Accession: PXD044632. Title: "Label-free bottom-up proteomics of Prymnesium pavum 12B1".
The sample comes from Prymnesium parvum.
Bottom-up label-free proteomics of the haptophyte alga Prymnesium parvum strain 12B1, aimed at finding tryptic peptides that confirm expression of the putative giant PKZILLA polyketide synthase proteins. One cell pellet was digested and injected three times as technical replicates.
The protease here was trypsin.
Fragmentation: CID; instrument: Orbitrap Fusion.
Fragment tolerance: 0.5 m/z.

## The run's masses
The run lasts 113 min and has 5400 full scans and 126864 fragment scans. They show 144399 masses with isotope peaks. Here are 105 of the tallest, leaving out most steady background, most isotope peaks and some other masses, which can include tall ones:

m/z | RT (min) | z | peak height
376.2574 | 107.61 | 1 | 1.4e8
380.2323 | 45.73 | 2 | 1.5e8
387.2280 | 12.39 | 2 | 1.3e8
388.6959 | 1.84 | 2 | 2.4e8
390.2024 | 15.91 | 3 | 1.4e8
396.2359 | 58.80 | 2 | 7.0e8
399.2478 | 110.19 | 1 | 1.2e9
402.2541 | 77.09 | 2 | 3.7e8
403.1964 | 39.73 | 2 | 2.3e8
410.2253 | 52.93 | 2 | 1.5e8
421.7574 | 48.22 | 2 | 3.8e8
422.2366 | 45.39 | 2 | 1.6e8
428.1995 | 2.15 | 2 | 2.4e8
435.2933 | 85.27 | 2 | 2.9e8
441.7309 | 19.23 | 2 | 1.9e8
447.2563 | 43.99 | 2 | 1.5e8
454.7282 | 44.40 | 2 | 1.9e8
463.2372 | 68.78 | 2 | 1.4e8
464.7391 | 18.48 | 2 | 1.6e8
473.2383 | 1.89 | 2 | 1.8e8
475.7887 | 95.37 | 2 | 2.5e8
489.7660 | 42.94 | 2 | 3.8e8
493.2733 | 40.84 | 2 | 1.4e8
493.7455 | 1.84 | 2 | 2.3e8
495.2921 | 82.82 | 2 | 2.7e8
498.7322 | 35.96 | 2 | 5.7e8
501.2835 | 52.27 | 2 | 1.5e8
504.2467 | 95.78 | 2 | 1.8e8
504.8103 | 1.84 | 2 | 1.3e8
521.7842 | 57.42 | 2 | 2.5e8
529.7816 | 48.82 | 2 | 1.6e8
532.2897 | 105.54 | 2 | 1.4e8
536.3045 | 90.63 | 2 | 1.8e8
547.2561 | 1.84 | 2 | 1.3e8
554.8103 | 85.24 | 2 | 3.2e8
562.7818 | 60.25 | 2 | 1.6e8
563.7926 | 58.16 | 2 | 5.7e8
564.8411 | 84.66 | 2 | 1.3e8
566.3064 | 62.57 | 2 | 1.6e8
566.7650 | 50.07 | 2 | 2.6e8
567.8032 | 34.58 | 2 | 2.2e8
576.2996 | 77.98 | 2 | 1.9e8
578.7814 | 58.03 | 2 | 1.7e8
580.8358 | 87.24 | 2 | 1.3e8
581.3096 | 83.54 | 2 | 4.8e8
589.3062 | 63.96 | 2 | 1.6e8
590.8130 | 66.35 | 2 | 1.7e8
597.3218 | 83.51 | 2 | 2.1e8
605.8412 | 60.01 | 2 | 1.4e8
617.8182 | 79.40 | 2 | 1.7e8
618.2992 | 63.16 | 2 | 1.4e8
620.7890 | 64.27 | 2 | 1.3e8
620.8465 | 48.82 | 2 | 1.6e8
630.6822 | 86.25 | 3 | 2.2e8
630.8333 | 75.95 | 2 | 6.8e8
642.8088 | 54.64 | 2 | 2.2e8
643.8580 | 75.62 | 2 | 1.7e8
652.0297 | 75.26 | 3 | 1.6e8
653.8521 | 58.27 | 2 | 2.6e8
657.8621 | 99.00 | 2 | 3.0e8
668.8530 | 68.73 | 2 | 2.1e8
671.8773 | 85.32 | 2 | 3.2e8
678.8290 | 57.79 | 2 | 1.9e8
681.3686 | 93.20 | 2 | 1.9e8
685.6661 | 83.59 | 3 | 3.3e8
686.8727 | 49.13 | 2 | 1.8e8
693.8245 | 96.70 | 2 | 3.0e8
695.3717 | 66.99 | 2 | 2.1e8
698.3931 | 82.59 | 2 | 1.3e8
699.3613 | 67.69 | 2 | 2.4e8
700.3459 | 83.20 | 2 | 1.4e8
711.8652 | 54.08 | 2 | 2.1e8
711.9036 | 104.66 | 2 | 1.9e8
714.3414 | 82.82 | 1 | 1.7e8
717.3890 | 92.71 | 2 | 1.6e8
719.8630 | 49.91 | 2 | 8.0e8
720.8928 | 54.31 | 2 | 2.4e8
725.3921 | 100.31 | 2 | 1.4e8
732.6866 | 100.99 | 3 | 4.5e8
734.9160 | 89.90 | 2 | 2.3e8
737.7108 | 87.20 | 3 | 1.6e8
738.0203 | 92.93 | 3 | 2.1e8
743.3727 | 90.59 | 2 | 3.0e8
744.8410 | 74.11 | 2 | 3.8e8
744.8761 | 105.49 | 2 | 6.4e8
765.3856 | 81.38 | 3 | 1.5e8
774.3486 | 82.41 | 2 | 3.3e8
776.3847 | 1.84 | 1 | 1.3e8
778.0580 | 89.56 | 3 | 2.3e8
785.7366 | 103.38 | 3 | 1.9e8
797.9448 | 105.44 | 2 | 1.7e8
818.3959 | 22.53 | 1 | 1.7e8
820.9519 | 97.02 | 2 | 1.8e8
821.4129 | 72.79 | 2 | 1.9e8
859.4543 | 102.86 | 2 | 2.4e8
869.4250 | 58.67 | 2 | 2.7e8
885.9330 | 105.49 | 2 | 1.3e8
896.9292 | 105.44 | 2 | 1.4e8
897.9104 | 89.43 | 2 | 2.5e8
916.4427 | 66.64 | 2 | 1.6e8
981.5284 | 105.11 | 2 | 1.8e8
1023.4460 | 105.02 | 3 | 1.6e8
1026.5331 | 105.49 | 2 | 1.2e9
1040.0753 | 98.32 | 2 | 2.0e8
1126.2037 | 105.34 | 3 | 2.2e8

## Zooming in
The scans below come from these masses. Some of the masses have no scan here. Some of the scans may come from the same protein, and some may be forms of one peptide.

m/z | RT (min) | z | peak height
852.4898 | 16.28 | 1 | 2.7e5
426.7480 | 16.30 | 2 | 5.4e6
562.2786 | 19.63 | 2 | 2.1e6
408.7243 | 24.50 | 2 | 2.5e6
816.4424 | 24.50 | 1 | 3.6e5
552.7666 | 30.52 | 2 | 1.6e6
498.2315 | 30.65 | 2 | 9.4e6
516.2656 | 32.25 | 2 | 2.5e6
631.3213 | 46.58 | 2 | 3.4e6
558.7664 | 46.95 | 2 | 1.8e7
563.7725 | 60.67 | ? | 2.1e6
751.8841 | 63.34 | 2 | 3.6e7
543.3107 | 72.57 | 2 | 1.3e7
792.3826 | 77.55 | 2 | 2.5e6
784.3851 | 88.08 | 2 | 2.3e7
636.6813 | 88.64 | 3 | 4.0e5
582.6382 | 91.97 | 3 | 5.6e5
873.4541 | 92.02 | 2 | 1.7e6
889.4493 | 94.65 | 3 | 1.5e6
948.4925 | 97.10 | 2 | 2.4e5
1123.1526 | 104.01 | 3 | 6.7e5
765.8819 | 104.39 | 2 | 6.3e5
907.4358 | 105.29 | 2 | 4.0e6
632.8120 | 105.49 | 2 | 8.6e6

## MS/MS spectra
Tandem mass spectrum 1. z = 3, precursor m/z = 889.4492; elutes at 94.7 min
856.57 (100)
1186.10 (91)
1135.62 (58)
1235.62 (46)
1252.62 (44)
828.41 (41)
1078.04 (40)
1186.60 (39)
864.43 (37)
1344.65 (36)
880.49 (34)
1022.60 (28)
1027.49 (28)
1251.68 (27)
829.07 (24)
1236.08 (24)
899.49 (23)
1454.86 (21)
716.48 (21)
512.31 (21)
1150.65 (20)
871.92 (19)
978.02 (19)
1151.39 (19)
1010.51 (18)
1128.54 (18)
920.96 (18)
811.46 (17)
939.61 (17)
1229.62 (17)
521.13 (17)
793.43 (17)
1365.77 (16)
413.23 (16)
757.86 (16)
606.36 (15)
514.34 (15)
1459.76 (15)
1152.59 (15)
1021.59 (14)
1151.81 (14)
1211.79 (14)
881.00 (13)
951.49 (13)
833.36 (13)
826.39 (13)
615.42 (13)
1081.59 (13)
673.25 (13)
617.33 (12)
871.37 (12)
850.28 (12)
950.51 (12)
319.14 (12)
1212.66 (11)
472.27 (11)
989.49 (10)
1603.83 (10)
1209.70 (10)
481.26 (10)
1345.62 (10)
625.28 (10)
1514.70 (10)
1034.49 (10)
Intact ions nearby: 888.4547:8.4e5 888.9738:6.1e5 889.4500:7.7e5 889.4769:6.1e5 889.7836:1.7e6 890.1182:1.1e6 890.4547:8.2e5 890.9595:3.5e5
Fragment assignments: 512.31 [b5] | 514.34 [y9²⁺] | 521.13 [y4] | 615.42 [y11²⁺] | 617.33 [y5-NH3] | 757.86 [y14²⁺] | 793.43 [y15²⁺] | 811.46 [b17-H2O²⁺ or y7-NH3] | 826.39 [b8] | 828.41 [y7] | 829.07 [y16²⁺] | 856.57 [y25³⁺] | 864.43 [y17²⁺] | 899.49 [y8] | 920.96 [y18²⁺] | 939.61 [b9 or b20-H2O²⁺] | 978.02 [y19²⁺] | 1010.51 [b10 or y9-NH3] | 1027.49 [y9] | 1034.49 [y20²⁺] | 1078.04 [y21²⁺] | 1081.59 [b11] | 1128.54 [y10] | 1135.62 [y22²⁺] | 1186.10 [y23²⁺] | 1209.70 [b13] | 1229.62 [y11] | 1235.62 [y24²⁺] | 1251.68 [b25-H2O²⁺] | 1344.65 [y12] | 1345.62 [y12 M+1] | 1514.70 [y14]
Interpretation: VPVTDSLNLAAAGIDTTQAGHIC(+57.02)VDK [0.99]
From: Glutathione reductase (AB1Y20_022870, A0AB34JC49)

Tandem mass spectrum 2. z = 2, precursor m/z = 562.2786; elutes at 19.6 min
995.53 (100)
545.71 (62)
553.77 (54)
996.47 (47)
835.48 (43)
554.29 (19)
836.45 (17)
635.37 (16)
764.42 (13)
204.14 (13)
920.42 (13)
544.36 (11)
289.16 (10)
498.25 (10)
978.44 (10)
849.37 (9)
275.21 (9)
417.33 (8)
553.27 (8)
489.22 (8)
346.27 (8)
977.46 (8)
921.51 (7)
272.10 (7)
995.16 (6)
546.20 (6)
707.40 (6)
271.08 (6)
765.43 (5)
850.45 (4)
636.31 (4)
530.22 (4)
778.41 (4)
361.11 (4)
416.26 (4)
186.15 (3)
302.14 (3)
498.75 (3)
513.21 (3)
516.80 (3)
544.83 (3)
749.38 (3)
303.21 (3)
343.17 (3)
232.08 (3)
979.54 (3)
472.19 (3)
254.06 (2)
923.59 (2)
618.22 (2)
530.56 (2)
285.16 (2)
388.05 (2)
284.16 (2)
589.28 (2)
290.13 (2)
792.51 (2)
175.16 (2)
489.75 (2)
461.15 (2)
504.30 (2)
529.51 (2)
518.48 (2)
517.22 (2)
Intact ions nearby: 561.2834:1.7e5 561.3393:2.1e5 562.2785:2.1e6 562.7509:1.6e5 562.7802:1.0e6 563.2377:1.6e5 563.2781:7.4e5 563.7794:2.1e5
Fragment assignments: 186.15 [y2-H2O] | 204.14 [y2] | 271.08 [b2-H2O] | 272.10 [b2-NH3] | 275.21 [y3] | 289.16 [b2] | 343.17 [b3-NH3] | 346.27 [y4] | 417.33 [y5] | 472.19 [b4-NH3] | 489.22 [b4] | 498.25 [y10²⁺] | 553.77 [parent-H2O²⁺] | 635.37 [y7] | 636.31 [y7 M+1] | 707.40 [b6] | 764.42 [y8] | 765.43 [y8 M+1] | 778.41 [b7] | 835.48 [y9] | 836.45 [y9 M+1] | 849.37 [b8] | 850.45 [b8 M+1] | 920.42 [b9] | 921.51 [b9 M+1] | 978.44 [y10-NH3] | 979.54 [y10-NH3 M+1] | 995.53 [y10] | 996.47 [y10 M+1]
Interpretation: KC(+57.02)AEAFAAAGK [0.99]
From: Glycerol-3-phosphate dehydrogenase [NAD(+)] (AB1Y20_005393, A0AB34J407)

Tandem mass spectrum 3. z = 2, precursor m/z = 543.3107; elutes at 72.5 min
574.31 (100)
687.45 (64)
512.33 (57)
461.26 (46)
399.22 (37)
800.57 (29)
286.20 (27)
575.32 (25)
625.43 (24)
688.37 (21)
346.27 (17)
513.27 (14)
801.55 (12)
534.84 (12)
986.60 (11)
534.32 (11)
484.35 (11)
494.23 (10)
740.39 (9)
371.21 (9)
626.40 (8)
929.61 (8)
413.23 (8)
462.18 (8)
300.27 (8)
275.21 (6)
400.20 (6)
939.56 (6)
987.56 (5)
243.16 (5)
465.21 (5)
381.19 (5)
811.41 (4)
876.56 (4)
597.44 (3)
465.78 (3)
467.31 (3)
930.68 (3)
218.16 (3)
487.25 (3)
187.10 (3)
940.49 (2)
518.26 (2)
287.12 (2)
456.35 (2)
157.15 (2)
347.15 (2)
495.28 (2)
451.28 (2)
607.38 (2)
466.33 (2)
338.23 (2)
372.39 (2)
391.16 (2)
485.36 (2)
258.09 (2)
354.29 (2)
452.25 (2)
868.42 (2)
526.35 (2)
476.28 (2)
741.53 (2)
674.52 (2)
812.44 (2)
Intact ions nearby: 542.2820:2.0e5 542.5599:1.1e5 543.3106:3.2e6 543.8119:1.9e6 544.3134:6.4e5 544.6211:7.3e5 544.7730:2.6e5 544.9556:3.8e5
Fragment assignments: 391.16 [y3] | 494.23 [b5-NH3] | 495.28 [b5-NH3 M+1] | 534.32 [parent-H2O²⁺] | 939.56 [b9] | 940.49 [b9 M+1]
Interpretation: GLVIQIADEK [0.40]; or RVDAAARGAAK [0.15]; or GVLIQIADEK [0.05]
From: Superkiller viralicidic activity 2-like 2 (AB1Y20_000119, A0AB34K4Z3), if the peptide is right

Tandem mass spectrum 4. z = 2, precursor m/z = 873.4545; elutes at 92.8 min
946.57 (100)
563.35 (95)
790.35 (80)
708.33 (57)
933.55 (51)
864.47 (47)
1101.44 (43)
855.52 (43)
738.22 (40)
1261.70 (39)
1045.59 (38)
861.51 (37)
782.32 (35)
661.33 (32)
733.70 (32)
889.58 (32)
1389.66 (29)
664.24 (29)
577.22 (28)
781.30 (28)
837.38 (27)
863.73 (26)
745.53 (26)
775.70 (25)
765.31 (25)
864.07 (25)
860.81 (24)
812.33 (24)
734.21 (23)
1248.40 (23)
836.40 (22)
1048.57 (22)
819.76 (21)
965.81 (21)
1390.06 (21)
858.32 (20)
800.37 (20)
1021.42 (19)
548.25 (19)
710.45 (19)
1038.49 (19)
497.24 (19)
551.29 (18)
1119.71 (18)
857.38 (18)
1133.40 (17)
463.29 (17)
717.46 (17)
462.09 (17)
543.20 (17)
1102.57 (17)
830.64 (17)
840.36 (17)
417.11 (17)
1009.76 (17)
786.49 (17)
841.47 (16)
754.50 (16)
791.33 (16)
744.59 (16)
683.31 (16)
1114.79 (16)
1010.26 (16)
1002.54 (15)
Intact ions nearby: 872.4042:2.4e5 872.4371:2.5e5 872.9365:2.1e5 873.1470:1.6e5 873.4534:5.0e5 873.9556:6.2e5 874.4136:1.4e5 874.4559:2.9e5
Fragment assignments: 548.25 [y5] | 661.33 [y6] | 683.31 [b7-H2O] | 790.35 [y7] | 791.33 [y7 M+1] | 800.37 [b8] | 840.36 [b9-NH3] | 857.38 [b9] | 864.47 [parent-H2O²⁺] | 889.58 [y8] | 946.57 [y9] | 1045.59 [y10] | 1261.70 [y12] | 1389.66 [y13]
Interpretation: VGTVQDTVGVELC(+57.02)GALK [0.99]
From: Glycerol-3-phosphate dehydrogenase [NAD(+)] (AB1Y20_005393, A0AB34J407)

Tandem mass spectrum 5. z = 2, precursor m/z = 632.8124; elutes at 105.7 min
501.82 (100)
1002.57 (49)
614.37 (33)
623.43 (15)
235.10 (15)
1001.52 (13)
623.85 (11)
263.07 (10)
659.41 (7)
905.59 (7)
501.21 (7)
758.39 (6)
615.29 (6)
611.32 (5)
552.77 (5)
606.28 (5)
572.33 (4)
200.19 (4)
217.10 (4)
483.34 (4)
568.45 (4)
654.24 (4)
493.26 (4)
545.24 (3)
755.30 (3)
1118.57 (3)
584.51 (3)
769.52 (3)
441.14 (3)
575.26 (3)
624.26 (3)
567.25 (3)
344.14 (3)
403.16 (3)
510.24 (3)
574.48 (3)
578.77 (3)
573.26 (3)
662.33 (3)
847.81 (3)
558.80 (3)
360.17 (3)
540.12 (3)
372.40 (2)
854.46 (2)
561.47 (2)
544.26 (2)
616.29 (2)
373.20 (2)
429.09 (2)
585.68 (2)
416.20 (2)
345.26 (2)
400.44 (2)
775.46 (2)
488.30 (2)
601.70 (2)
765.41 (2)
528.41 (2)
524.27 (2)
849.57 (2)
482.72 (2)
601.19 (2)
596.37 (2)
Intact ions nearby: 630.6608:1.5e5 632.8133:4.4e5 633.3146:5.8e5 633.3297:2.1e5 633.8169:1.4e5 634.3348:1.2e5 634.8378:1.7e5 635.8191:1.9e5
Fragment assignments: 235.10 [a2] | 263.07 [b2] | 360.17 [b3] | 501.82 [y8²⁺] | 510.24 [y4] | 575.26 [y9²⁺] | 611.32 [y5] | 623.43 [parent-H2O²⁺] | 654.24 [b5] | 755.30 [b6] | 758.39 [y6] | 1002.57 [y8] | 1118.57 [b9]
Interpretation: DFPFFTTVYK [0.99]
From: Glycerol-3-phosphate dehydrogenase [NAD(+)] (AB1Y20_005393, A0AB34J407)

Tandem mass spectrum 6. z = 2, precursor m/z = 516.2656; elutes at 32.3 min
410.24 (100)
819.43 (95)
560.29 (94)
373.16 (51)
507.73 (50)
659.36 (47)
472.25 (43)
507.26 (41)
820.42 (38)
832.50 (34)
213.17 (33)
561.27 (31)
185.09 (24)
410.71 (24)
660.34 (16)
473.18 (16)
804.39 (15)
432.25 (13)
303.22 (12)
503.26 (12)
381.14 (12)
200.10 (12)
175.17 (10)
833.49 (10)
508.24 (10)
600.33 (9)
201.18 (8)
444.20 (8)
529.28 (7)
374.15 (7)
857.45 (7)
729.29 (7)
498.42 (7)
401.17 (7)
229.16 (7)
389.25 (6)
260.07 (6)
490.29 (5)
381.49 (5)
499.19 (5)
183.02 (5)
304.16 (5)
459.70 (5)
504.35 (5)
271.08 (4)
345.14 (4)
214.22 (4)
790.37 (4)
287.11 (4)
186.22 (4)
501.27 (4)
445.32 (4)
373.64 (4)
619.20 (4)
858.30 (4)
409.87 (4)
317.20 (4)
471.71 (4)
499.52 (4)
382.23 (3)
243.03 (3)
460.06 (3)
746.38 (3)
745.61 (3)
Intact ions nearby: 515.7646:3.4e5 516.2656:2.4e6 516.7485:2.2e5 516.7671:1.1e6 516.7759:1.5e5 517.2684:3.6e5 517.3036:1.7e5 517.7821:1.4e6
Fragment assignments: 175.17 [y1] | 185.09 [a2] | 213.17 [b2] | 303.22 [y2] | 345.14 [a3] | 373.16 [b3] | 410.24 [y7²⁺] | 432.25 [y3] | 459.70 [y8²⁺] | 472.25 [b4] | 473.18 [b4 M+1] | 501.27 [a5] | 503.26 [y4] | 504.35 [y4 M+1] | 507.73 [parent-H2O²⁺] | 529.28 [b5] | 560.29 [y5] | 561.27 [y5 M+1] | 600.33 [b6] | 659.36 [y6] | 660.34 [y6 M+1] | 729.29 [b7] | 819.43 [y7] | 820.42 [y7 M+1] | 857.45 [b8] | 858.30 [b8 M+1]
Interpretation: LVC(+57.02)VGAEQR [0.99]
From: Glutathione reductase (AB1Y20_022870, A0AB34JC49)

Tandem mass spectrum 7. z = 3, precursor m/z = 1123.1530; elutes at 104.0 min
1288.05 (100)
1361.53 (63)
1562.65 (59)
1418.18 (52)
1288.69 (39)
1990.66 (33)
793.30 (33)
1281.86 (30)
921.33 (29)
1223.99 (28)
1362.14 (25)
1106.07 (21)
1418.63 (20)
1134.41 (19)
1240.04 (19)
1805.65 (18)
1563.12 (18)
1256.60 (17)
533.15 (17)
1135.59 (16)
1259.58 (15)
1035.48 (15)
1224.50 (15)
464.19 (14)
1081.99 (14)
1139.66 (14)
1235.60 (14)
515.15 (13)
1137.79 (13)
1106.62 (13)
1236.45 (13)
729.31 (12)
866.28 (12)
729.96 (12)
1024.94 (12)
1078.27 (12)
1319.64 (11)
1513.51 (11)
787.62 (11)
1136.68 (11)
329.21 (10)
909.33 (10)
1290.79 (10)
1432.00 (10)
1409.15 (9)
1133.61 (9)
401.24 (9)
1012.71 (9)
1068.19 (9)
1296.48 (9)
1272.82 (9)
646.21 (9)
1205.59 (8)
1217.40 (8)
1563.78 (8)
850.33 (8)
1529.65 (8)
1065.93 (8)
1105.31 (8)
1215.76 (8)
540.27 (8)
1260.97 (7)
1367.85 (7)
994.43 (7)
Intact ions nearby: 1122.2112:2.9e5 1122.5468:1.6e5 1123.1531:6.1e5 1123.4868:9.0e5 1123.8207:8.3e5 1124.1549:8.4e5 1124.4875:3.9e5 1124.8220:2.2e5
Fragment assignments: 515.15 [b5-H2O] | 533.15 [b5] | 646.21 [b6] | 729.96 [y12²⁺] | 793.30 [b7] | 850.33 [b8] | 866.28 [y15²⁺] | 921.33 [b9] | 1024.94 [y18²⁺] | 1035.48 [b10] | 1081.99 [y19²⁺] | 1133.61 [y10-H2O] | 1134.41 [b11] | 1135.59 [b11 M+1] | 1205.59 [b12] | 1223.99 [y22²⁺ or b23²⁺] | 1259.58 [y23²⁺] | 1288.05 [y24²⁺] | 1319.64 [b13] | 1361.53 [y25²⁺] | 1409.15 [y26-H2O²⁺] | 1418.18 [y26²⁺] | 1432.00 [b27-H2O²⁺] | 1529.65 [y13] | 1562.65 [b29²⁺]
Interpretation: ADC(+57.02)SVLM(+15.99)GANVANDMASDAFC(+57.02)ETTIGYKDPK [0.90]
From: Glycerol-3-phosphate dehydrogenase [NAD(+)] (AB1Y20_005393, A0AB34J407)

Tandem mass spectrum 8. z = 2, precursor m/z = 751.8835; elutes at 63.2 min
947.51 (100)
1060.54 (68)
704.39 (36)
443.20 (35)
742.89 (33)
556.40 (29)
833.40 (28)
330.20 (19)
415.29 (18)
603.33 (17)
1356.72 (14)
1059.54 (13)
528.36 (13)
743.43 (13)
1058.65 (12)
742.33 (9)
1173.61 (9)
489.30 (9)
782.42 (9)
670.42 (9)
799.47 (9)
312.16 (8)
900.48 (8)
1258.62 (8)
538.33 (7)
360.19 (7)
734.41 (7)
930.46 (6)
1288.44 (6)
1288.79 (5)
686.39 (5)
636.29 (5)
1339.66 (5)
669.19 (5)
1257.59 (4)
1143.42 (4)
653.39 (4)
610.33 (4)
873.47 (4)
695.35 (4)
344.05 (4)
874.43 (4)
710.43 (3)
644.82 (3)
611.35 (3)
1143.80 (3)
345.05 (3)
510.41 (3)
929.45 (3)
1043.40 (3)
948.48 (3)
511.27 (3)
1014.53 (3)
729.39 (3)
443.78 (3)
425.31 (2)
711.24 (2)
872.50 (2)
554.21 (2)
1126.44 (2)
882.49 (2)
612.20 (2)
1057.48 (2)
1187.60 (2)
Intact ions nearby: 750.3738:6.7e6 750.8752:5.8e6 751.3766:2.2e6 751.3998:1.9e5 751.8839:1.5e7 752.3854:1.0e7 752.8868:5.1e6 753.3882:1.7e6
Fragment assignments: 312.16 [b3-H2O] | 330.20 [b3] | 360.19 [y3] | 415.29 [a4] | 425.31 [b4-H2O] | 443.20 [b4] | 489.30 [y4] | 528.36 [a5] | 538.33 [b5-H2O] | 556.40 [b5] | 603.33 [y5] | 644.82 [y11²⁺] | 653.39 [b6-NH3] | 670.42 [b6] | 695.35 [y12²⁺] | 704.39 [y6] | 742.89 [parent-H2O²⁺] | 782.42 [b7-NH3] | 799.47 [b7] | 833.40 [y7] | 872.50 [a8] | 882.49 [b8-H2O] | 900.48 [b8] | 929.45 [y8-H2O] | 930.46 [y8-NH3] | 947.51 [y8] | 948.48 [y8 M+1] | 1014.53 [b9] | 1060.54 [y9] | 1173.61 [y10] | 1257.59 [b11] | 1288.79 [y11] | 1339.66 [b12-NH3] | 1356.72 [b12]
Interpretation: LTDIINETNENVK [0.99]
From: Glycerol-3-phosphate dehydrogenase [NAD(+)] (AB1Y20_005393, A0AB34J407)

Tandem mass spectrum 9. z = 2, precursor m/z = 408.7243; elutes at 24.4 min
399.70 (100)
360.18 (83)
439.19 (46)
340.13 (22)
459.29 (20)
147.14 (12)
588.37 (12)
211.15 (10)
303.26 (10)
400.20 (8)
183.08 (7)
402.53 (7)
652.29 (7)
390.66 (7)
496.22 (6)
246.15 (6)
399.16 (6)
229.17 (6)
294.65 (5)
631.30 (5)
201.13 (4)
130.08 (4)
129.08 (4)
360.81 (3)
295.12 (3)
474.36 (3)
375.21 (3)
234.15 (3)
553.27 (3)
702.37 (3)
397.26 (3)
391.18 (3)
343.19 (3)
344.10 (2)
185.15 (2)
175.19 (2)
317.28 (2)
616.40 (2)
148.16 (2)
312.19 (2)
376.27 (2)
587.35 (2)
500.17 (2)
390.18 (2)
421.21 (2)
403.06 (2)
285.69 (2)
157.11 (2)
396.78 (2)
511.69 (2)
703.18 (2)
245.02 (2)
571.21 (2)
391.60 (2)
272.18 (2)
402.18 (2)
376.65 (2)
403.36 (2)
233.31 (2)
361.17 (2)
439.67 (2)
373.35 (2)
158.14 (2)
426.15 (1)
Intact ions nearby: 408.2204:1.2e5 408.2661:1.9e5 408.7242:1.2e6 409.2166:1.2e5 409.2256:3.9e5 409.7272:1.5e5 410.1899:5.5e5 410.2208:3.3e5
Fragment assignments: 129.08 [y1-H2O] | 130.08 [y1-NH3] | 147.14 [y1] | 201.13 [a2] | 211.15 [b2-H2O] | 246.15 [y2] | 294.65 [y6²⁺] | 303.26 [y3] | 340.13 [b3-H2O] | 343.19 [y4-NH3] | 360.18 [y4] | 399.70 [parent-H2O²⁺] | 439.19 [b4-H2O] | 459.29 [y5] | 496.22 [b5-H2O] | 553.27 [b6-H2O] | 588.37 [y6] | 652.29 [b7-H2O]
Interpretation: EVEVGGVK [0.99]
From: Glutathione reductase (AB1Y20_022870, A0AB34JC49)

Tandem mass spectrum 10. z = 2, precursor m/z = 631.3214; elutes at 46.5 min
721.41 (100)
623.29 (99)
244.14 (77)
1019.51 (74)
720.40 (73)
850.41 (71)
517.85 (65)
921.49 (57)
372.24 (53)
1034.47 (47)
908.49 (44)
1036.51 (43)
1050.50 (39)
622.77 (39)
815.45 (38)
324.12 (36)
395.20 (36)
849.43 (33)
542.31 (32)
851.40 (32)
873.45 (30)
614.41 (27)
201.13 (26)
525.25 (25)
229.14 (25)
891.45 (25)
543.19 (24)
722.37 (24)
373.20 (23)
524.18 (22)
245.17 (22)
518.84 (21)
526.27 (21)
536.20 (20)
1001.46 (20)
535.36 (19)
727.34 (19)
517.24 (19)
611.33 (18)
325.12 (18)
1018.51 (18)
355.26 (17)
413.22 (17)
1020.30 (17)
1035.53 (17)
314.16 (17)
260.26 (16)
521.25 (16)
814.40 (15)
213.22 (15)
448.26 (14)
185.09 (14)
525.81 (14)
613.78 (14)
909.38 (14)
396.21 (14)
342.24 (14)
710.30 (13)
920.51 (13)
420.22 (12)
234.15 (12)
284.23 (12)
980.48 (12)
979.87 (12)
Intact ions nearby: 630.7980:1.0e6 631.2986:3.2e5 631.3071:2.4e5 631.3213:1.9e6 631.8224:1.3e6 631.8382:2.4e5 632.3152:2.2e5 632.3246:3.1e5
Fragment assignments: 201.13 [a2] | 229.14 [b2] | 244.14 [y2] | 314.16 [a3] | 324.12 [b3-H2O] | 342.24 [b3] | 355.26 [y3-NH3] | 372.24 [y3] | 395.20 [b4-H2O] | 396.21 [b4-H2O M+1] | 413.22 [b4] | 517.24 [y9²⁺ or y4-H2O] | 535.36 [y4] | 542.31 [b5] | 623.29 [parent-NH3²⁺] | 710.30 [b7-NH3] | 720.40 [y6] | 727.34 [b7] | 849.43 [y7] | 873.45 [b8-NH3] | 920.51 [y8] | 1001.46 [b9-NH3] | 1018.51 [b9]
Interpretation: EVLAEGQYQPK [0.99]
From: Glutathione reductase (AB1Y20_022870, A0AB34JC49)

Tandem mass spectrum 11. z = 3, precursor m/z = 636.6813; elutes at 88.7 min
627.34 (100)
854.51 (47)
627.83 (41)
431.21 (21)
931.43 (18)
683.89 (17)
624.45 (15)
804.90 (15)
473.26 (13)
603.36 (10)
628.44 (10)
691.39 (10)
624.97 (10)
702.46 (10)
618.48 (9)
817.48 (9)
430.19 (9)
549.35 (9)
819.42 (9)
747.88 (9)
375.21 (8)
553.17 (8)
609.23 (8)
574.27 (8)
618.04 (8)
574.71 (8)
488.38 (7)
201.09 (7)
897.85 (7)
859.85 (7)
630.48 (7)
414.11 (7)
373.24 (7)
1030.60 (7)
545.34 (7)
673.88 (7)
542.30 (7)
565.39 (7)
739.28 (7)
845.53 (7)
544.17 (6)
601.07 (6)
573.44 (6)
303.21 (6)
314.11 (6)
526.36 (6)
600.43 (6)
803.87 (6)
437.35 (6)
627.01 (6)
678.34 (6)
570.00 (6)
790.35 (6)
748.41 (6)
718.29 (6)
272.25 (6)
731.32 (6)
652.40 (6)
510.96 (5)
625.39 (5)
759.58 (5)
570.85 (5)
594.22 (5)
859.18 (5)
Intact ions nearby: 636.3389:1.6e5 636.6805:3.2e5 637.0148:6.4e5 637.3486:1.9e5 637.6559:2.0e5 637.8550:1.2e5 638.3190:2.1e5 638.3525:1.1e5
Fragment assignments: 201.09 [b2] | 272.25 [a3] | 303.21 [y3] | 431.21 [y4] | 542.30 [b5] | 544.17 [y5] | 545.34 [b10²⁺] | 609.23 [b11²⁺] | 683.89 [y12²⁺] | 691.39 [y6] | 747.88 [y13²⁺] | 804.90 [y14²⁺] | 819.42 [y7] | 854.51 [y15²⁺]
Interpretation: SIVNQPIHSLQFLQAGR [0.98]
From: Superkiller viralicidic activity 2-like 2 (AB1Y20_000119, A0AB34K4Z3)

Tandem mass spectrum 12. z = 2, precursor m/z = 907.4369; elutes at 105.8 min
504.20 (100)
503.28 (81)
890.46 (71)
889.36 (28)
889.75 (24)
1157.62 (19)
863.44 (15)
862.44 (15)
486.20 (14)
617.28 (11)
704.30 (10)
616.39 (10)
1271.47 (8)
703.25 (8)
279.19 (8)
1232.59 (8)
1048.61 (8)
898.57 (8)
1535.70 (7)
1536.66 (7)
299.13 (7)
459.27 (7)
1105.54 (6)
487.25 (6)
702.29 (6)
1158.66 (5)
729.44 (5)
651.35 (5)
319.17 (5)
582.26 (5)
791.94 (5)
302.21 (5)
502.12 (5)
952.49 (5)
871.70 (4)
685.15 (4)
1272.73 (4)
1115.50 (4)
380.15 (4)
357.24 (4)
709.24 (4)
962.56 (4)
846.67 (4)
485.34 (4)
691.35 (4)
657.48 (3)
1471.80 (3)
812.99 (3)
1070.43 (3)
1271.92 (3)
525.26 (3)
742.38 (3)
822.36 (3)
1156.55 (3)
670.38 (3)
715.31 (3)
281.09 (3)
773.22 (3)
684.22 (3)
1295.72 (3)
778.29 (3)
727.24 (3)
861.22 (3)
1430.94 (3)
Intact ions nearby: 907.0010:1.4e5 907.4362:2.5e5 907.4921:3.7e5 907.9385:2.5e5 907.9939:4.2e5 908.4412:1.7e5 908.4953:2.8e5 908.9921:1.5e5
Fragment assignments: 279.19 [y2] | 380.15 [y3] | 582.26 [y5] | 691.35 [b6-H2O] | 709.24 [b6] | 778.29 [a7] | 898.57 [parent-H2O²⁺] | 1048.61 [b9] | 1105.54 [y10] | 1232.59 [b11] | 1535.70 [b14] | 1536.66 [b14 M+1]
Interpretation: ISYEDTPLEAITTTPY [0.50]
From: Glycerol-3-phosphate dehydrogenase [NAD(+)] (AB1Y20_005393, A0AB34J407), if the peptide is right

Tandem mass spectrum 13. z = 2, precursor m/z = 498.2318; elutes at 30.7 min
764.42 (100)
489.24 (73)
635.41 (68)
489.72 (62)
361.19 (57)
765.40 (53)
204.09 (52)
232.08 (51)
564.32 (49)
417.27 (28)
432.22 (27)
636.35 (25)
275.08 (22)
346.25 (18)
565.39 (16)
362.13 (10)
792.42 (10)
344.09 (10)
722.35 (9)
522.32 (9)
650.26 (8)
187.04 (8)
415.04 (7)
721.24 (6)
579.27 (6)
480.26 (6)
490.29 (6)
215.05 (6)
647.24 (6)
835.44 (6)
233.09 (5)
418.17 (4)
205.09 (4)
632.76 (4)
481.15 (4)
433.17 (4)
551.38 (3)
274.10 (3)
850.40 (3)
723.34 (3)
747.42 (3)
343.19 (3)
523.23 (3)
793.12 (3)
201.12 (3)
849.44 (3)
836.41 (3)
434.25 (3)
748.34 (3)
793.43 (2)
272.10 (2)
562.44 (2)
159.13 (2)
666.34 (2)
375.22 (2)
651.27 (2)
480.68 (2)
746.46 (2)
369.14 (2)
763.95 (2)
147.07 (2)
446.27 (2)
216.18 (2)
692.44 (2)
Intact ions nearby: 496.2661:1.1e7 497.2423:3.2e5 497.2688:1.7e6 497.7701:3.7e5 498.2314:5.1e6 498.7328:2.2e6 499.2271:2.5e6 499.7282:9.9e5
Compared with scan 2, the neutral mass is about 128.09 Da lighter. Recurring here: that scan's y3, y4, y5, y7, y8 and y9. Moved by the same mass: that scan's b4 to 361.19 (b3 here), b6 to 579.27 (b5 here), b7 to 650.26 (b6 here), b8 to 721.24 (b7 here), b9 to 792.42 (b8 here).
Fragment assignments: 147.07 [y1] | 204.09 [a2 or y2] | 232.08 [b2] | 275.08 [y3] | 343.19 [b3-H2O] | 344.09 [b3-NH3] | 346.25 [y4] | 361.19 [b3] | 362.13 [b3 M+1] | 417.27 [y5] | 418.17 [y5 M+1] | 432.22 [b4] | 433.17 [b4 M+1] | 489.24 [parent-H2O²⁺] | 564.32 [y6] | 565.39 [y6 M+1] | 579.27 [b5] | 635.41 [y7] | 636.35 [y7 M+1] | 650.26 [b6] | 651.27 [b6 M+1] | 721.24 [b7] | 746.46 [y8-H2O] | 747.42 [y8-NH3] | 764.42 [y8] | 765.40 [y8 M+1] | 792.42 [b8] | 835.44 [y9] | 836.41 [y9 M+1] | 849.44 [b9]
Interpretation: C(+57.02)AEAFAAAGK [0.99]
From: Glycerol-3-phosphate dehydrogenase [NAD(+)] (AB1Y20_005393, A0AB34J407)

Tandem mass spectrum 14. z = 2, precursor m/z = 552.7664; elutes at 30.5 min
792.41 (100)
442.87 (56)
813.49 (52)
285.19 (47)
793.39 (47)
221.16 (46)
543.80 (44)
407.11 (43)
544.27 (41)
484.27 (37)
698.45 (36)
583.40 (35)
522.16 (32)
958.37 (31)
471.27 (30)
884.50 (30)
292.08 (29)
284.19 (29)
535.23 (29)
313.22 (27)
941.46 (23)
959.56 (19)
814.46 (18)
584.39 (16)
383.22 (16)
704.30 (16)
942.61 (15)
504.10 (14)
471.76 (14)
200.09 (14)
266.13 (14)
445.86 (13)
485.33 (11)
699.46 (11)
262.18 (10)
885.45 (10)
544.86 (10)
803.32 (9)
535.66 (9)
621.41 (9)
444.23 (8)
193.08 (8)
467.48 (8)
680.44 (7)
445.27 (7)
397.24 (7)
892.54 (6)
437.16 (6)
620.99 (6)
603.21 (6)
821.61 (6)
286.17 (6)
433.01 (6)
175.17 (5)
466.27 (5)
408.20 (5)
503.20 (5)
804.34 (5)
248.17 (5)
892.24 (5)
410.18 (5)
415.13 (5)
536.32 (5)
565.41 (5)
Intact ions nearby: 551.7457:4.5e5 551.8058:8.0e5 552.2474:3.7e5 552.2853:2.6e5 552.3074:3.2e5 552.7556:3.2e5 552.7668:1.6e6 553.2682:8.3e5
Fragment assignments: 193.08 [a2] | 221.16 [b2] | 266.13 [y2-H2O] | 284.19 [y2] | 292.08 [b3] | 383.22 [y3] | 407.11 [b4] | 408.20 [b4 M+1] | 442.87 [y8²⁺] | 466.27 [y4-H2O] | 471.27 [y9²⁺] | 484.27 [y4] | 485.33 [y4 M+1] | 504.10 [b5-H2O] | 522.16 [b5] | 543.80 [parent-H2O²⁺] | 565.41 [y5-H2O] | 583.40 [y5] | 584.39 [y5 M+1] | 603.21 [b6-H2O] | 680.44 [y6-H2O] | 698.45 [y6] | 699.46 [y6 M+1] | 704.30 [b7-H2O] | 803.32 [b8-H2O] | 813.49 [y7] | 814.46 [y7 M+1] | 884.50 [y8] | 885.45 [y8 M+1] | 941.46 [y9] | 942.61 [y9 M+1] | 958.37 [b9] | 959.56 [b9 M+1]
Interpretation: YGADDVTVHK [0.99]
From: Glutathione reductase (AB1Y20_022870, A0AB34JC49)

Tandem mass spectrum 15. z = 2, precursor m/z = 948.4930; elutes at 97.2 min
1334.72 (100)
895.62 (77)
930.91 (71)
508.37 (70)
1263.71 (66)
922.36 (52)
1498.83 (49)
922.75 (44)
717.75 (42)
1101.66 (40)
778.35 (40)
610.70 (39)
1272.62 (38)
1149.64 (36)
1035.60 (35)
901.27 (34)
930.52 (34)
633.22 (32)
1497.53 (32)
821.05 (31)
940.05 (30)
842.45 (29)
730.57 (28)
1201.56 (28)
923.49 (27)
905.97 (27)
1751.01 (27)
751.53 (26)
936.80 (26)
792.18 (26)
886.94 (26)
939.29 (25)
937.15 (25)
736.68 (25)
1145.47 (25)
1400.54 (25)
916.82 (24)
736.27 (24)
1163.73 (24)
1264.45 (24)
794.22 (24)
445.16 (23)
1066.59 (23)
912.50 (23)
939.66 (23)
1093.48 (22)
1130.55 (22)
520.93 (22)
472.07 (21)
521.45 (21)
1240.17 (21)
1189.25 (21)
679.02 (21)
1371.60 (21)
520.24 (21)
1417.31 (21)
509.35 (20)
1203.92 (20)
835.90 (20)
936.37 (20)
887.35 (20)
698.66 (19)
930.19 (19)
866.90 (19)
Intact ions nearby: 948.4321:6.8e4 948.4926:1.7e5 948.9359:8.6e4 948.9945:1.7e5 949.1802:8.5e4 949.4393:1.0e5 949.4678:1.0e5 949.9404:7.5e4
Fragment assignments: 508.37 [y4] | 509.35 [y4 M+1] | 633.22 [b6] | 751.53 [y7] | 922.36 [y9] | 939.66 [parent-H2O²⁺] | 1035.60 [y10] | 1145.47 [b11] | 1149.64 [y11] | 1263.71 [y12] | 1272.62 [b13-NH3] | 1334.72 [y13] | 1371.60 [b14-NH3]
Interpretation: LN(+0.98)GIYANNLGNSGVTFIK [0.70]
From: Glutathione reductase (AB1Y20_022870, A0AB34JC49), if the peptide is right

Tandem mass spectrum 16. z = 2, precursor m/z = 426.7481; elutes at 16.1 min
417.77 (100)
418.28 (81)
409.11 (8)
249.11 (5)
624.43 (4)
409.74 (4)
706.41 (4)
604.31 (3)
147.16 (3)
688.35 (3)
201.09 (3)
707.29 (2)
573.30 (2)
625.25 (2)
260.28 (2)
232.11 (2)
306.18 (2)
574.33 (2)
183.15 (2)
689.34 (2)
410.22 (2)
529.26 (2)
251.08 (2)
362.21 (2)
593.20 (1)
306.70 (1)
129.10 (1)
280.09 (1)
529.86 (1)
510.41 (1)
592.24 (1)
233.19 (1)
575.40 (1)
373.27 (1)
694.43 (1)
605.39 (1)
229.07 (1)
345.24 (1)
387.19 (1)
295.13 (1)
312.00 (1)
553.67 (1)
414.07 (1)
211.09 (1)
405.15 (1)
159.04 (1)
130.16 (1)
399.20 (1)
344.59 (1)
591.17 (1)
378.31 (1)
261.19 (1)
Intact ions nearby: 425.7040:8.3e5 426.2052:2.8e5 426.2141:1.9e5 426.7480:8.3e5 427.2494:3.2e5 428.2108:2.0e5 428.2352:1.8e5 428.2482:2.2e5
Fragment assignments: 147.16 [y1] | 201.09 [a2] | 260.28 [y2] | 417.77 [parent-H2O²⁺] | 624.43 [y5] | 625.25 [y5 M+1] | 688.35 [b6-H2O] | 706.41 [b6] | 707.29 [b6 M+1]
Interpretation: EVNHILK [0.99]
From: Glycerol-3-phosphate dehydrogenase [NAD(+)] (AB1Y20_005393, A0AB34J407)

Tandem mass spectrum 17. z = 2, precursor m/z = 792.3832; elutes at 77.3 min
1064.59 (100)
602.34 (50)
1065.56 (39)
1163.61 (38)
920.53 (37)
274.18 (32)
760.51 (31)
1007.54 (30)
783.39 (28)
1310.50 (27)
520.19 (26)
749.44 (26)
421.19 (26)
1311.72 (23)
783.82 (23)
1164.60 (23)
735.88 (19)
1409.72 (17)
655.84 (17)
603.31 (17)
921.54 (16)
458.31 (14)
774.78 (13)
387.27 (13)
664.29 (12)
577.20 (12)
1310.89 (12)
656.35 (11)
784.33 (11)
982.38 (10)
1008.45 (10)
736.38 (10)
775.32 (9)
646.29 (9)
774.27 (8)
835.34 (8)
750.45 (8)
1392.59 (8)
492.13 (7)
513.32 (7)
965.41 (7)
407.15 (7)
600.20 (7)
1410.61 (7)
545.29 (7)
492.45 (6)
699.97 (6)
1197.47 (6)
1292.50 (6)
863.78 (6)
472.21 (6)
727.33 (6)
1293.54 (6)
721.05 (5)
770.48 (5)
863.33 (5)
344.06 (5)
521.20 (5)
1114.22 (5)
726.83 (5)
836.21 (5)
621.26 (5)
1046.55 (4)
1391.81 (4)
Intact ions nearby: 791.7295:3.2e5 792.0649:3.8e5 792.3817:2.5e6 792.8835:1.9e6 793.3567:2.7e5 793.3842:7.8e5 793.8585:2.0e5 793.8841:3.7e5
Fragment assignments: 274.18 [y2] | 387.27 [y3] | 421.19 [b3] | 458.31 [y4] | 520.19 [b4] | 521.20 [b4 M+1] | 545.29 [y5] | 577.20 [b5] | 602.34 [y6] | 603.31 [y6 M+1] | 646.29 [b6-H2O] | 655.84 [y13²⁺] | 664.29 [b6] | 726.83 [y14-H2O²⁺] | 735.88 [y14²⁺] | 749.44 [y7] | 750.45 [y7 M+1] | 783.39 [parent-H2O²⁺] | 835.34 [b8] | 836.21 [b8 M+1] | 920.53 [y9] | 921.54 [y9 M+1] | 965.41 [b9-NH3] | 982.38 [b9] | 1007.54 [y10] | 1008.45 [y10 M+1] | 1046.55 [y11-H2O] | 1064.59 [y11] | 1065.56 [y11 M+1] | 1163.61 [y12] | 1164.60 [y12 M+1] | 1197.47 [b12] | 1310.50 [b13] | 1392.59 [b14-NH3] | 1409.72 [b14] | 1410.61 [b14 M+1]
Interpretation: IC(+57.02)M(+15.99)VGSGNFGSALVR [0.99]
From: Glycerol-3-phosphate dehydrogenase [NAD(+)] (AB1Y20_005393, A0AB34J407)

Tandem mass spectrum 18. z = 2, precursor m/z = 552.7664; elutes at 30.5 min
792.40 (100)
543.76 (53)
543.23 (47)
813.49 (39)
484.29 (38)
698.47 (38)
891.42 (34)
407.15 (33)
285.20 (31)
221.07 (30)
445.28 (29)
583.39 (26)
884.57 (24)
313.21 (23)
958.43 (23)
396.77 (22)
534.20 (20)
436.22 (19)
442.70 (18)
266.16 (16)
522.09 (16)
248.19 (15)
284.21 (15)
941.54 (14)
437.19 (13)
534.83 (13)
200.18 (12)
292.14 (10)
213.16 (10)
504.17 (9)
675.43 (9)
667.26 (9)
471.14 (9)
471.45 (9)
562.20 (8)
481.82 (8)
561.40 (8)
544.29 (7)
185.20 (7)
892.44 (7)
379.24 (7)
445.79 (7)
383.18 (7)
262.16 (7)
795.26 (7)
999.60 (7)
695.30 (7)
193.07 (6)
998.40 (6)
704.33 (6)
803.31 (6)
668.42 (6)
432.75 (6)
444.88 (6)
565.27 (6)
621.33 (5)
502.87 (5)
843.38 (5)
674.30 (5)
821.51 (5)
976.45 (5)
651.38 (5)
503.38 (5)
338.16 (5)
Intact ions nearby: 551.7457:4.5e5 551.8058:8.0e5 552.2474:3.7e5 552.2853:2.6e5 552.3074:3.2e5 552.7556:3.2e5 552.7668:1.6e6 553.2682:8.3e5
The same precursor as scan 14 and at about the same time. Recurring here: scan 14's y4, y5, y6, y7, y8, y8²⁺, y9 and y9²⁺.
Fragment assignments: 193.07 [a2] | 221.07 [b2] | 266.16 [y2-H2O] | 284.21 [y2] | 292.14 [b3] | 379.24 [a4] | 383.18 [y3] | 407.15 [b4] | 442.70 [y8²⁺] | 471.45 [y9²⁺] | 484.29 [y4] | 504.17 [b5-H2O] | 522.09 [b5] | 543.76 [parent-H2O²⁺] | 583.39 [y5] | 621.33 [b6] | 698.47 [y6] | 704.33 [b7-H2O] | 803.31 [b8-H2O] | 813.49 [y7] | 821.51 [b8] | 884.57 [y8] | 941.54 [y9] | 958.43 [b9]
Interpretation: YGADDVTVHK [0.99]
From: Glutathione reductase (AB1Y20_022870, A0AB34JC49)

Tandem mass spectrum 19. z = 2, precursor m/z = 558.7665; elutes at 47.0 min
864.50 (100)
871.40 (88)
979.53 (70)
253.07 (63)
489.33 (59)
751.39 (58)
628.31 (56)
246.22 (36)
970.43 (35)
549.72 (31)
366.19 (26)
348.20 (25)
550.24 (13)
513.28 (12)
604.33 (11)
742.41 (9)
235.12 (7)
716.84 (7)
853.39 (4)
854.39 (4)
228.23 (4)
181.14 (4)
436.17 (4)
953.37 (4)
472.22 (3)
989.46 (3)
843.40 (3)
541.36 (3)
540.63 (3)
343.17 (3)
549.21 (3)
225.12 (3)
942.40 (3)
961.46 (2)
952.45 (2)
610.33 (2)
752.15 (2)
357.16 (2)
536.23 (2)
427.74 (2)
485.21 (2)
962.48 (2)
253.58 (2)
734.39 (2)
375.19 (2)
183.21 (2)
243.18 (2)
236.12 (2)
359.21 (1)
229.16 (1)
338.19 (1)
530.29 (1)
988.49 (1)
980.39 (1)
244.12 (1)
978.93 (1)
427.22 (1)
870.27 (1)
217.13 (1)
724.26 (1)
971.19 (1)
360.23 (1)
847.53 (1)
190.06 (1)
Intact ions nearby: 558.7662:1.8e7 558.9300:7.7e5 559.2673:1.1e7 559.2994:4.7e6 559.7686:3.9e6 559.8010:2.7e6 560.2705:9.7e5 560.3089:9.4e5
Fragment assignments: 225.12 [a2] | 228.23 [y2-H2O] | 235.12 [b2-H2O] | 246.22 [y2] | 253.07 [b2] | 348.20 [b3-H2O] | 357.16 [y3-H2O] | 366.19 [b3] | 472.22 [y4-NH3] | 489.33 [y4] | 513.28 [b4] | 549.72 [parent-H2O²⁺] | 604.33 [y5] | 610.33 [b5-H2O] | 628.31 [b5] | 742.41 [b6] | 751.39 [y6] | 843.40 [a7] | 853.39 [b7-H2O] | 864.50 [y7] | 871.40 [b7] | 942.40 [a8] | 952.45 [b8-H2O] | 953.37 [b8-NH3] | 961.46 [y8-H2O] | 970.43 [b8] | 979.53 [y8] | 980.39 [y8 M+1]
Interpretation: HDIFDNEVK [0.99]
From: Glycerol-3-phosphate dehydrogenase [NAD(+)] (AB1Y20_005393, A0AB34J407)

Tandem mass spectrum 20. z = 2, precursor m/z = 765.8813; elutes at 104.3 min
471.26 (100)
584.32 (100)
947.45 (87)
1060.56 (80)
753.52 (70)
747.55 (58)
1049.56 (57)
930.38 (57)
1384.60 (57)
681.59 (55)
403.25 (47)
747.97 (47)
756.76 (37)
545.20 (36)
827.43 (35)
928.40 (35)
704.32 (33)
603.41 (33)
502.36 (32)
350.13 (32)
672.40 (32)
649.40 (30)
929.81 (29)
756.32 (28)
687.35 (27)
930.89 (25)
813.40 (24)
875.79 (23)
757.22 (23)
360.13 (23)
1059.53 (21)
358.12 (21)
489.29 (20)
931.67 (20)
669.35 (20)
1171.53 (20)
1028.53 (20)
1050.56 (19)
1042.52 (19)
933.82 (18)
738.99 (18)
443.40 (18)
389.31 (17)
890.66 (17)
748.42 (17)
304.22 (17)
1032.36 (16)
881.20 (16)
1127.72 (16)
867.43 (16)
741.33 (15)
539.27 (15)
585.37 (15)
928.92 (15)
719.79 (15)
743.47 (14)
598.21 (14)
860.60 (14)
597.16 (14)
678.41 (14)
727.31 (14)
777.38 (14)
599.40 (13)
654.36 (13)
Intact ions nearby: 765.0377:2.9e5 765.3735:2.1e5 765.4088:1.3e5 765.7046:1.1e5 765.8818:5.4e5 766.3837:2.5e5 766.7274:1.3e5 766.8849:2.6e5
Compared with scan 8, the neutral mass is about 28.00 Da heavier. Shared peaks include scan 8's y3, y4, y5, y6, y8 and y9. Moved by the same mass: scan 8's b3 to 358.12, b4 to 471.26, b5 to 584.32, b7 to 827.43, b8 to 928.40.
Fragment assignments: 358.12 [b3] | 360.13 [y3] | 471.26 [b4] | 489.29 [y4] | 584.32 [b5] | 585.37 [b5 M+1] | 603.41 [y5] | 687.35 [y6-NH3] | 704.32 [y6] | 756.76 [parent-H2O²⁺] | 827.43 [b7] | 928.40 [b8] | 947.45 [y8] | 1042.52 [b9] | 1060.56 [y9] | 1171.53 [b10] | 1384.60 [b12]
Interpretation: (+27.99)-LTDIINETNENVK [0.90]
From: Glycerol-3-phosphate dehydrogenase [NAD(+)] (AB1Y20_005393, A0AB34J407)

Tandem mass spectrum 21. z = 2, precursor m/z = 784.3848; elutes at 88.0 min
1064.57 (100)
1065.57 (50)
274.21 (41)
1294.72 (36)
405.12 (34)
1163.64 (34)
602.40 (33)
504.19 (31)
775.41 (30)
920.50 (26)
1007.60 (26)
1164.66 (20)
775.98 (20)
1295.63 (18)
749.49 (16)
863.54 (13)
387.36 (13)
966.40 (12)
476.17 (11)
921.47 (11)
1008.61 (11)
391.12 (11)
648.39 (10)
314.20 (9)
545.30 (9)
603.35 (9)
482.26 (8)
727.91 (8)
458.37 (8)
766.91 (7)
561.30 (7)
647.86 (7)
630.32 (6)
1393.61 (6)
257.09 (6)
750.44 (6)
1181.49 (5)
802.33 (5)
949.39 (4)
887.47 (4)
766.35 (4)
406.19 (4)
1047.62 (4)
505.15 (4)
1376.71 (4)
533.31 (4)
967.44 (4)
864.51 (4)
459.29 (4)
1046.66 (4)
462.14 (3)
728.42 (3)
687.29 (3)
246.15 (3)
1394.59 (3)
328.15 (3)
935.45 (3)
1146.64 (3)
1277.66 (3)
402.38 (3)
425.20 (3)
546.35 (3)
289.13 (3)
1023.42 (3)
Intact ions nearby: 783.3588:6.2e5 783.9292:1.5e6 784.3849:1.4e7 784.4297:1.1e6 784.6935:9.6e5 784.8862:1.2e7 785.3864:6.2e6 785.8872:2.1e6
Against scan 17, this peptide measures about 16.00 Da lighter. Recurring here: that scan's y4, y5, y6, y7, y9, y10, y11 and y12. Shifted by that mass: scan 17's b3 to 405.12, b4 to 504.19, b5 to 561.30, b6 to 648.39, b9 to 966.40.
Fragment assignments: 246.15 [a2] | 274.21 [y2] | 387.36 [y3] | 405.12 [b3] | 406.19 [b3 M+1] | 458.37 [y4] | 476.17 [a4] | 504.19 [b4] | 505.15 [b4 M+1] | 533.31 [a5] | 545.30 [y5] | 546.35 [y5 M+1] | 561.30 [b5] | 602.40 [y6] | 603.35 [y6 M+1] | 630.32 [b6-H2O] | 647.86 [y13²⁺] | 648.39 [b6] | 687.29 [b7-H2O] | 727.91 [y14²⁺] | 749.49 [y7] | 750.44 [y7 M+1] | 775.41 [parent-H2O²⁺] | 802.33 [b8-NH3] | 863.54 [y8] | 864.51 [y8 M+1] | 920.50 [y9] | 921.47 [y9 M+1] | 949.39 [b9-NH3] | 966.40 [b9] | 967.44 [b9 M+1] | 1007.60 [y10] | 1008.61 [y10 M+1] | 1023.42 [b10] | 1046.66 [y11-H2O] | 1047.62 [y11-NH3] | 1064.57 [y11] | 1065.57 [y11 M+1] | 1146.64 [y12-NH3] | 1163.64 [y12] | 1164.66 [y12 M+1] | 1181.49 [b12] | 1294.72 [y13] | 1295.63 [y13 M+1] | 1376.71 [b14-NH3] | 1393.61 [b14] | 1394.59 [b14 M+1]
Interpretation: IC(+57.02)MVGSGNFGSALVR [0.99]
From: Glycerol-3-phosphate dehydrogenase [NAD(+)] (AB1Y20_005393, A0AB34J407)

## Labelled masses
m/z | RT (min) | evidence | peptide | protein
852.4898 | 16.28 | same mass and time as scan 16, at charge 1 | EVNHILK | Glycerol-3-phosphate dehydrogenase [NAD(+)] (A0AB34J407)
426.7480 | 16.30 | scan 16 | EVNHILK | Glycerol-3-phosphate dehydrogenase [NAD(+)] (A0AB34J407)
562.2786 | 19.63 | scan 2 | KC(+57.02)AEAFAAAGK | Glycerol-3-phosphate dehydrogenase [NAD(+)] (A0AB34J407)
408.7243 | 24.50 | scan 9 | EVEVGGVK | Glutathione reductase (A0AB34JC49)
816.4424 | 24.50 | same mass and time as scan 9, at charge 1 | EVEVGGVK | Glutathione reductase (A0AB34JC49)
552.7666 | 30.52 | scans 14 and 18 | YGADDVTVHK | Glutathione reductase (A0AB34JC49)
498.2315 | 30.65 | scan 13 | C(+57.02)AEAFAAAGK | Glycerol-3-phosphate dehydrogenase [NAD(+)] (A0AB34J407)
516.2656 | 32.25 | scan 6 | LVC(+57.02)VGAEQR | Glutathione reductase (A0AB34JC49)
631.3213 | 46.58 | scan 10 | EVLAEGQYQPK | Glutathione reductase (A0AB34JC49)
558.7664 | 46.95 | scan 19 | HDIFDNEVK | Glycerol-3-phosphate dehydrogenase [NAD(+)] (A0AB34J407)
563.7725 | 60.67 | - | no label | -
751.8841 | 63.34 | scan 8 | LTDIINETNENVK | Glycerol-3-phosphate dehydrogenase [NAD(+)] (A0AB34J407)
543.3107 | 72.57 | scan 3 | GLVIQIADEK (only a guess) | Superkiller viralicidic activity 2-like 2 (A0AB34K4Z3), if the peptide is right
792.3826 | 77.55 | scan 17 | IC(+57.02)M(+15.99)VGSGNFGSALVR | Glycerol-3-phosphate dehydrogenase [NAD(+)] (A0AB34J407)
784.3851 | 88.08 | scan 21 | IC(+57.02)MVGSGNFGSALVR | Glycerol-3-phosphate dehydrogenase [NAD(+)] (A0AB34J407)
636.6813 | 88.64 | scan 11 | SIVNQPIHSLQFLQAGR | Superkiller viralicidic activity 2-like 2 (A0AB34K4Z3)
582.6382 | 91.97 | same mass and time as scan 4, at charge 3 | VGTVQDTVGVELC(+57.02)GALK | Glycerol-3-phosphate dehydrogenase [NAD(+)] (A0AB34J407)
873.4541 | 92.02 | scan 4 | VGTVQDTVGVELC(+57.02)GALK | Glycerol-3-phosphate dehydrogenase [NAD(+)] (A0AB34J407)
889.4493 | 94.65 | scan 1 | VPVTDSLNLAAAGIDTTQAGHIC(+57.02)VDK | Glutathione reductase (A0AB34JC49)
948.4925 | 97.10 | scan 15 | LN(+0.98)GIYANNLGNSGVTFIK (uncertain) | Glutathione reductase (A0AB34JC49), if the peptide is right
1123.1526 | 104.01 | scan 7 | ADC(+57.02)SVLM(+15.99)GANVANDMASDAFC(+57.02)ETTIGYKDPK | Glycerol-3-phosphate dehydrogenase [NAD(+)] (A0AB34J407)
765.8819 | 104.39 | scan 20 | (+27.99)-LTDIINETNENVK | Glycerol-3-phosphate dehydrogenase [NAD(+)] (A0AB34J407)
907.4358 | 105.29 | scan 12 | ISYEDTPLEAITTTPY (uncertain) | Glycerol-3-phosphate dehydrogenase [NAD(+)] (A0AB34J407), if the peptide is right
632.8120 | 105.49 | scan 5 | DFPFFTTVYK | Glycerol-3-phosphate dehydrogenase [NAD(+)] (A0AB34J407)

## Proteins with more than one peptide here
- Scans 1, 6, 9, 10, 14 and 18: 5 peptides of Glutathione reductase (AB1Y20_022870, A0AB34JC49). These scans cover residues 157-164, 298-323, 400-409, 420-430 and 435-443 of its 505 residues. Scan 15 may belong here too.
- Scans 2, 4, 5, 7, 8, 13, 16, 17, 19, 20 and 21: 9 peptides of Glycerol-3-phosphate dehydrogenase [NAD(+)] (AB1Y20_005393, A0AB34J407). These scans cover residues 25-39, 48-56, 69-81, 161-191, 207-223, 292-302, 327-333 and 340-349 of its 365 residues. Scan 12 may belong here too.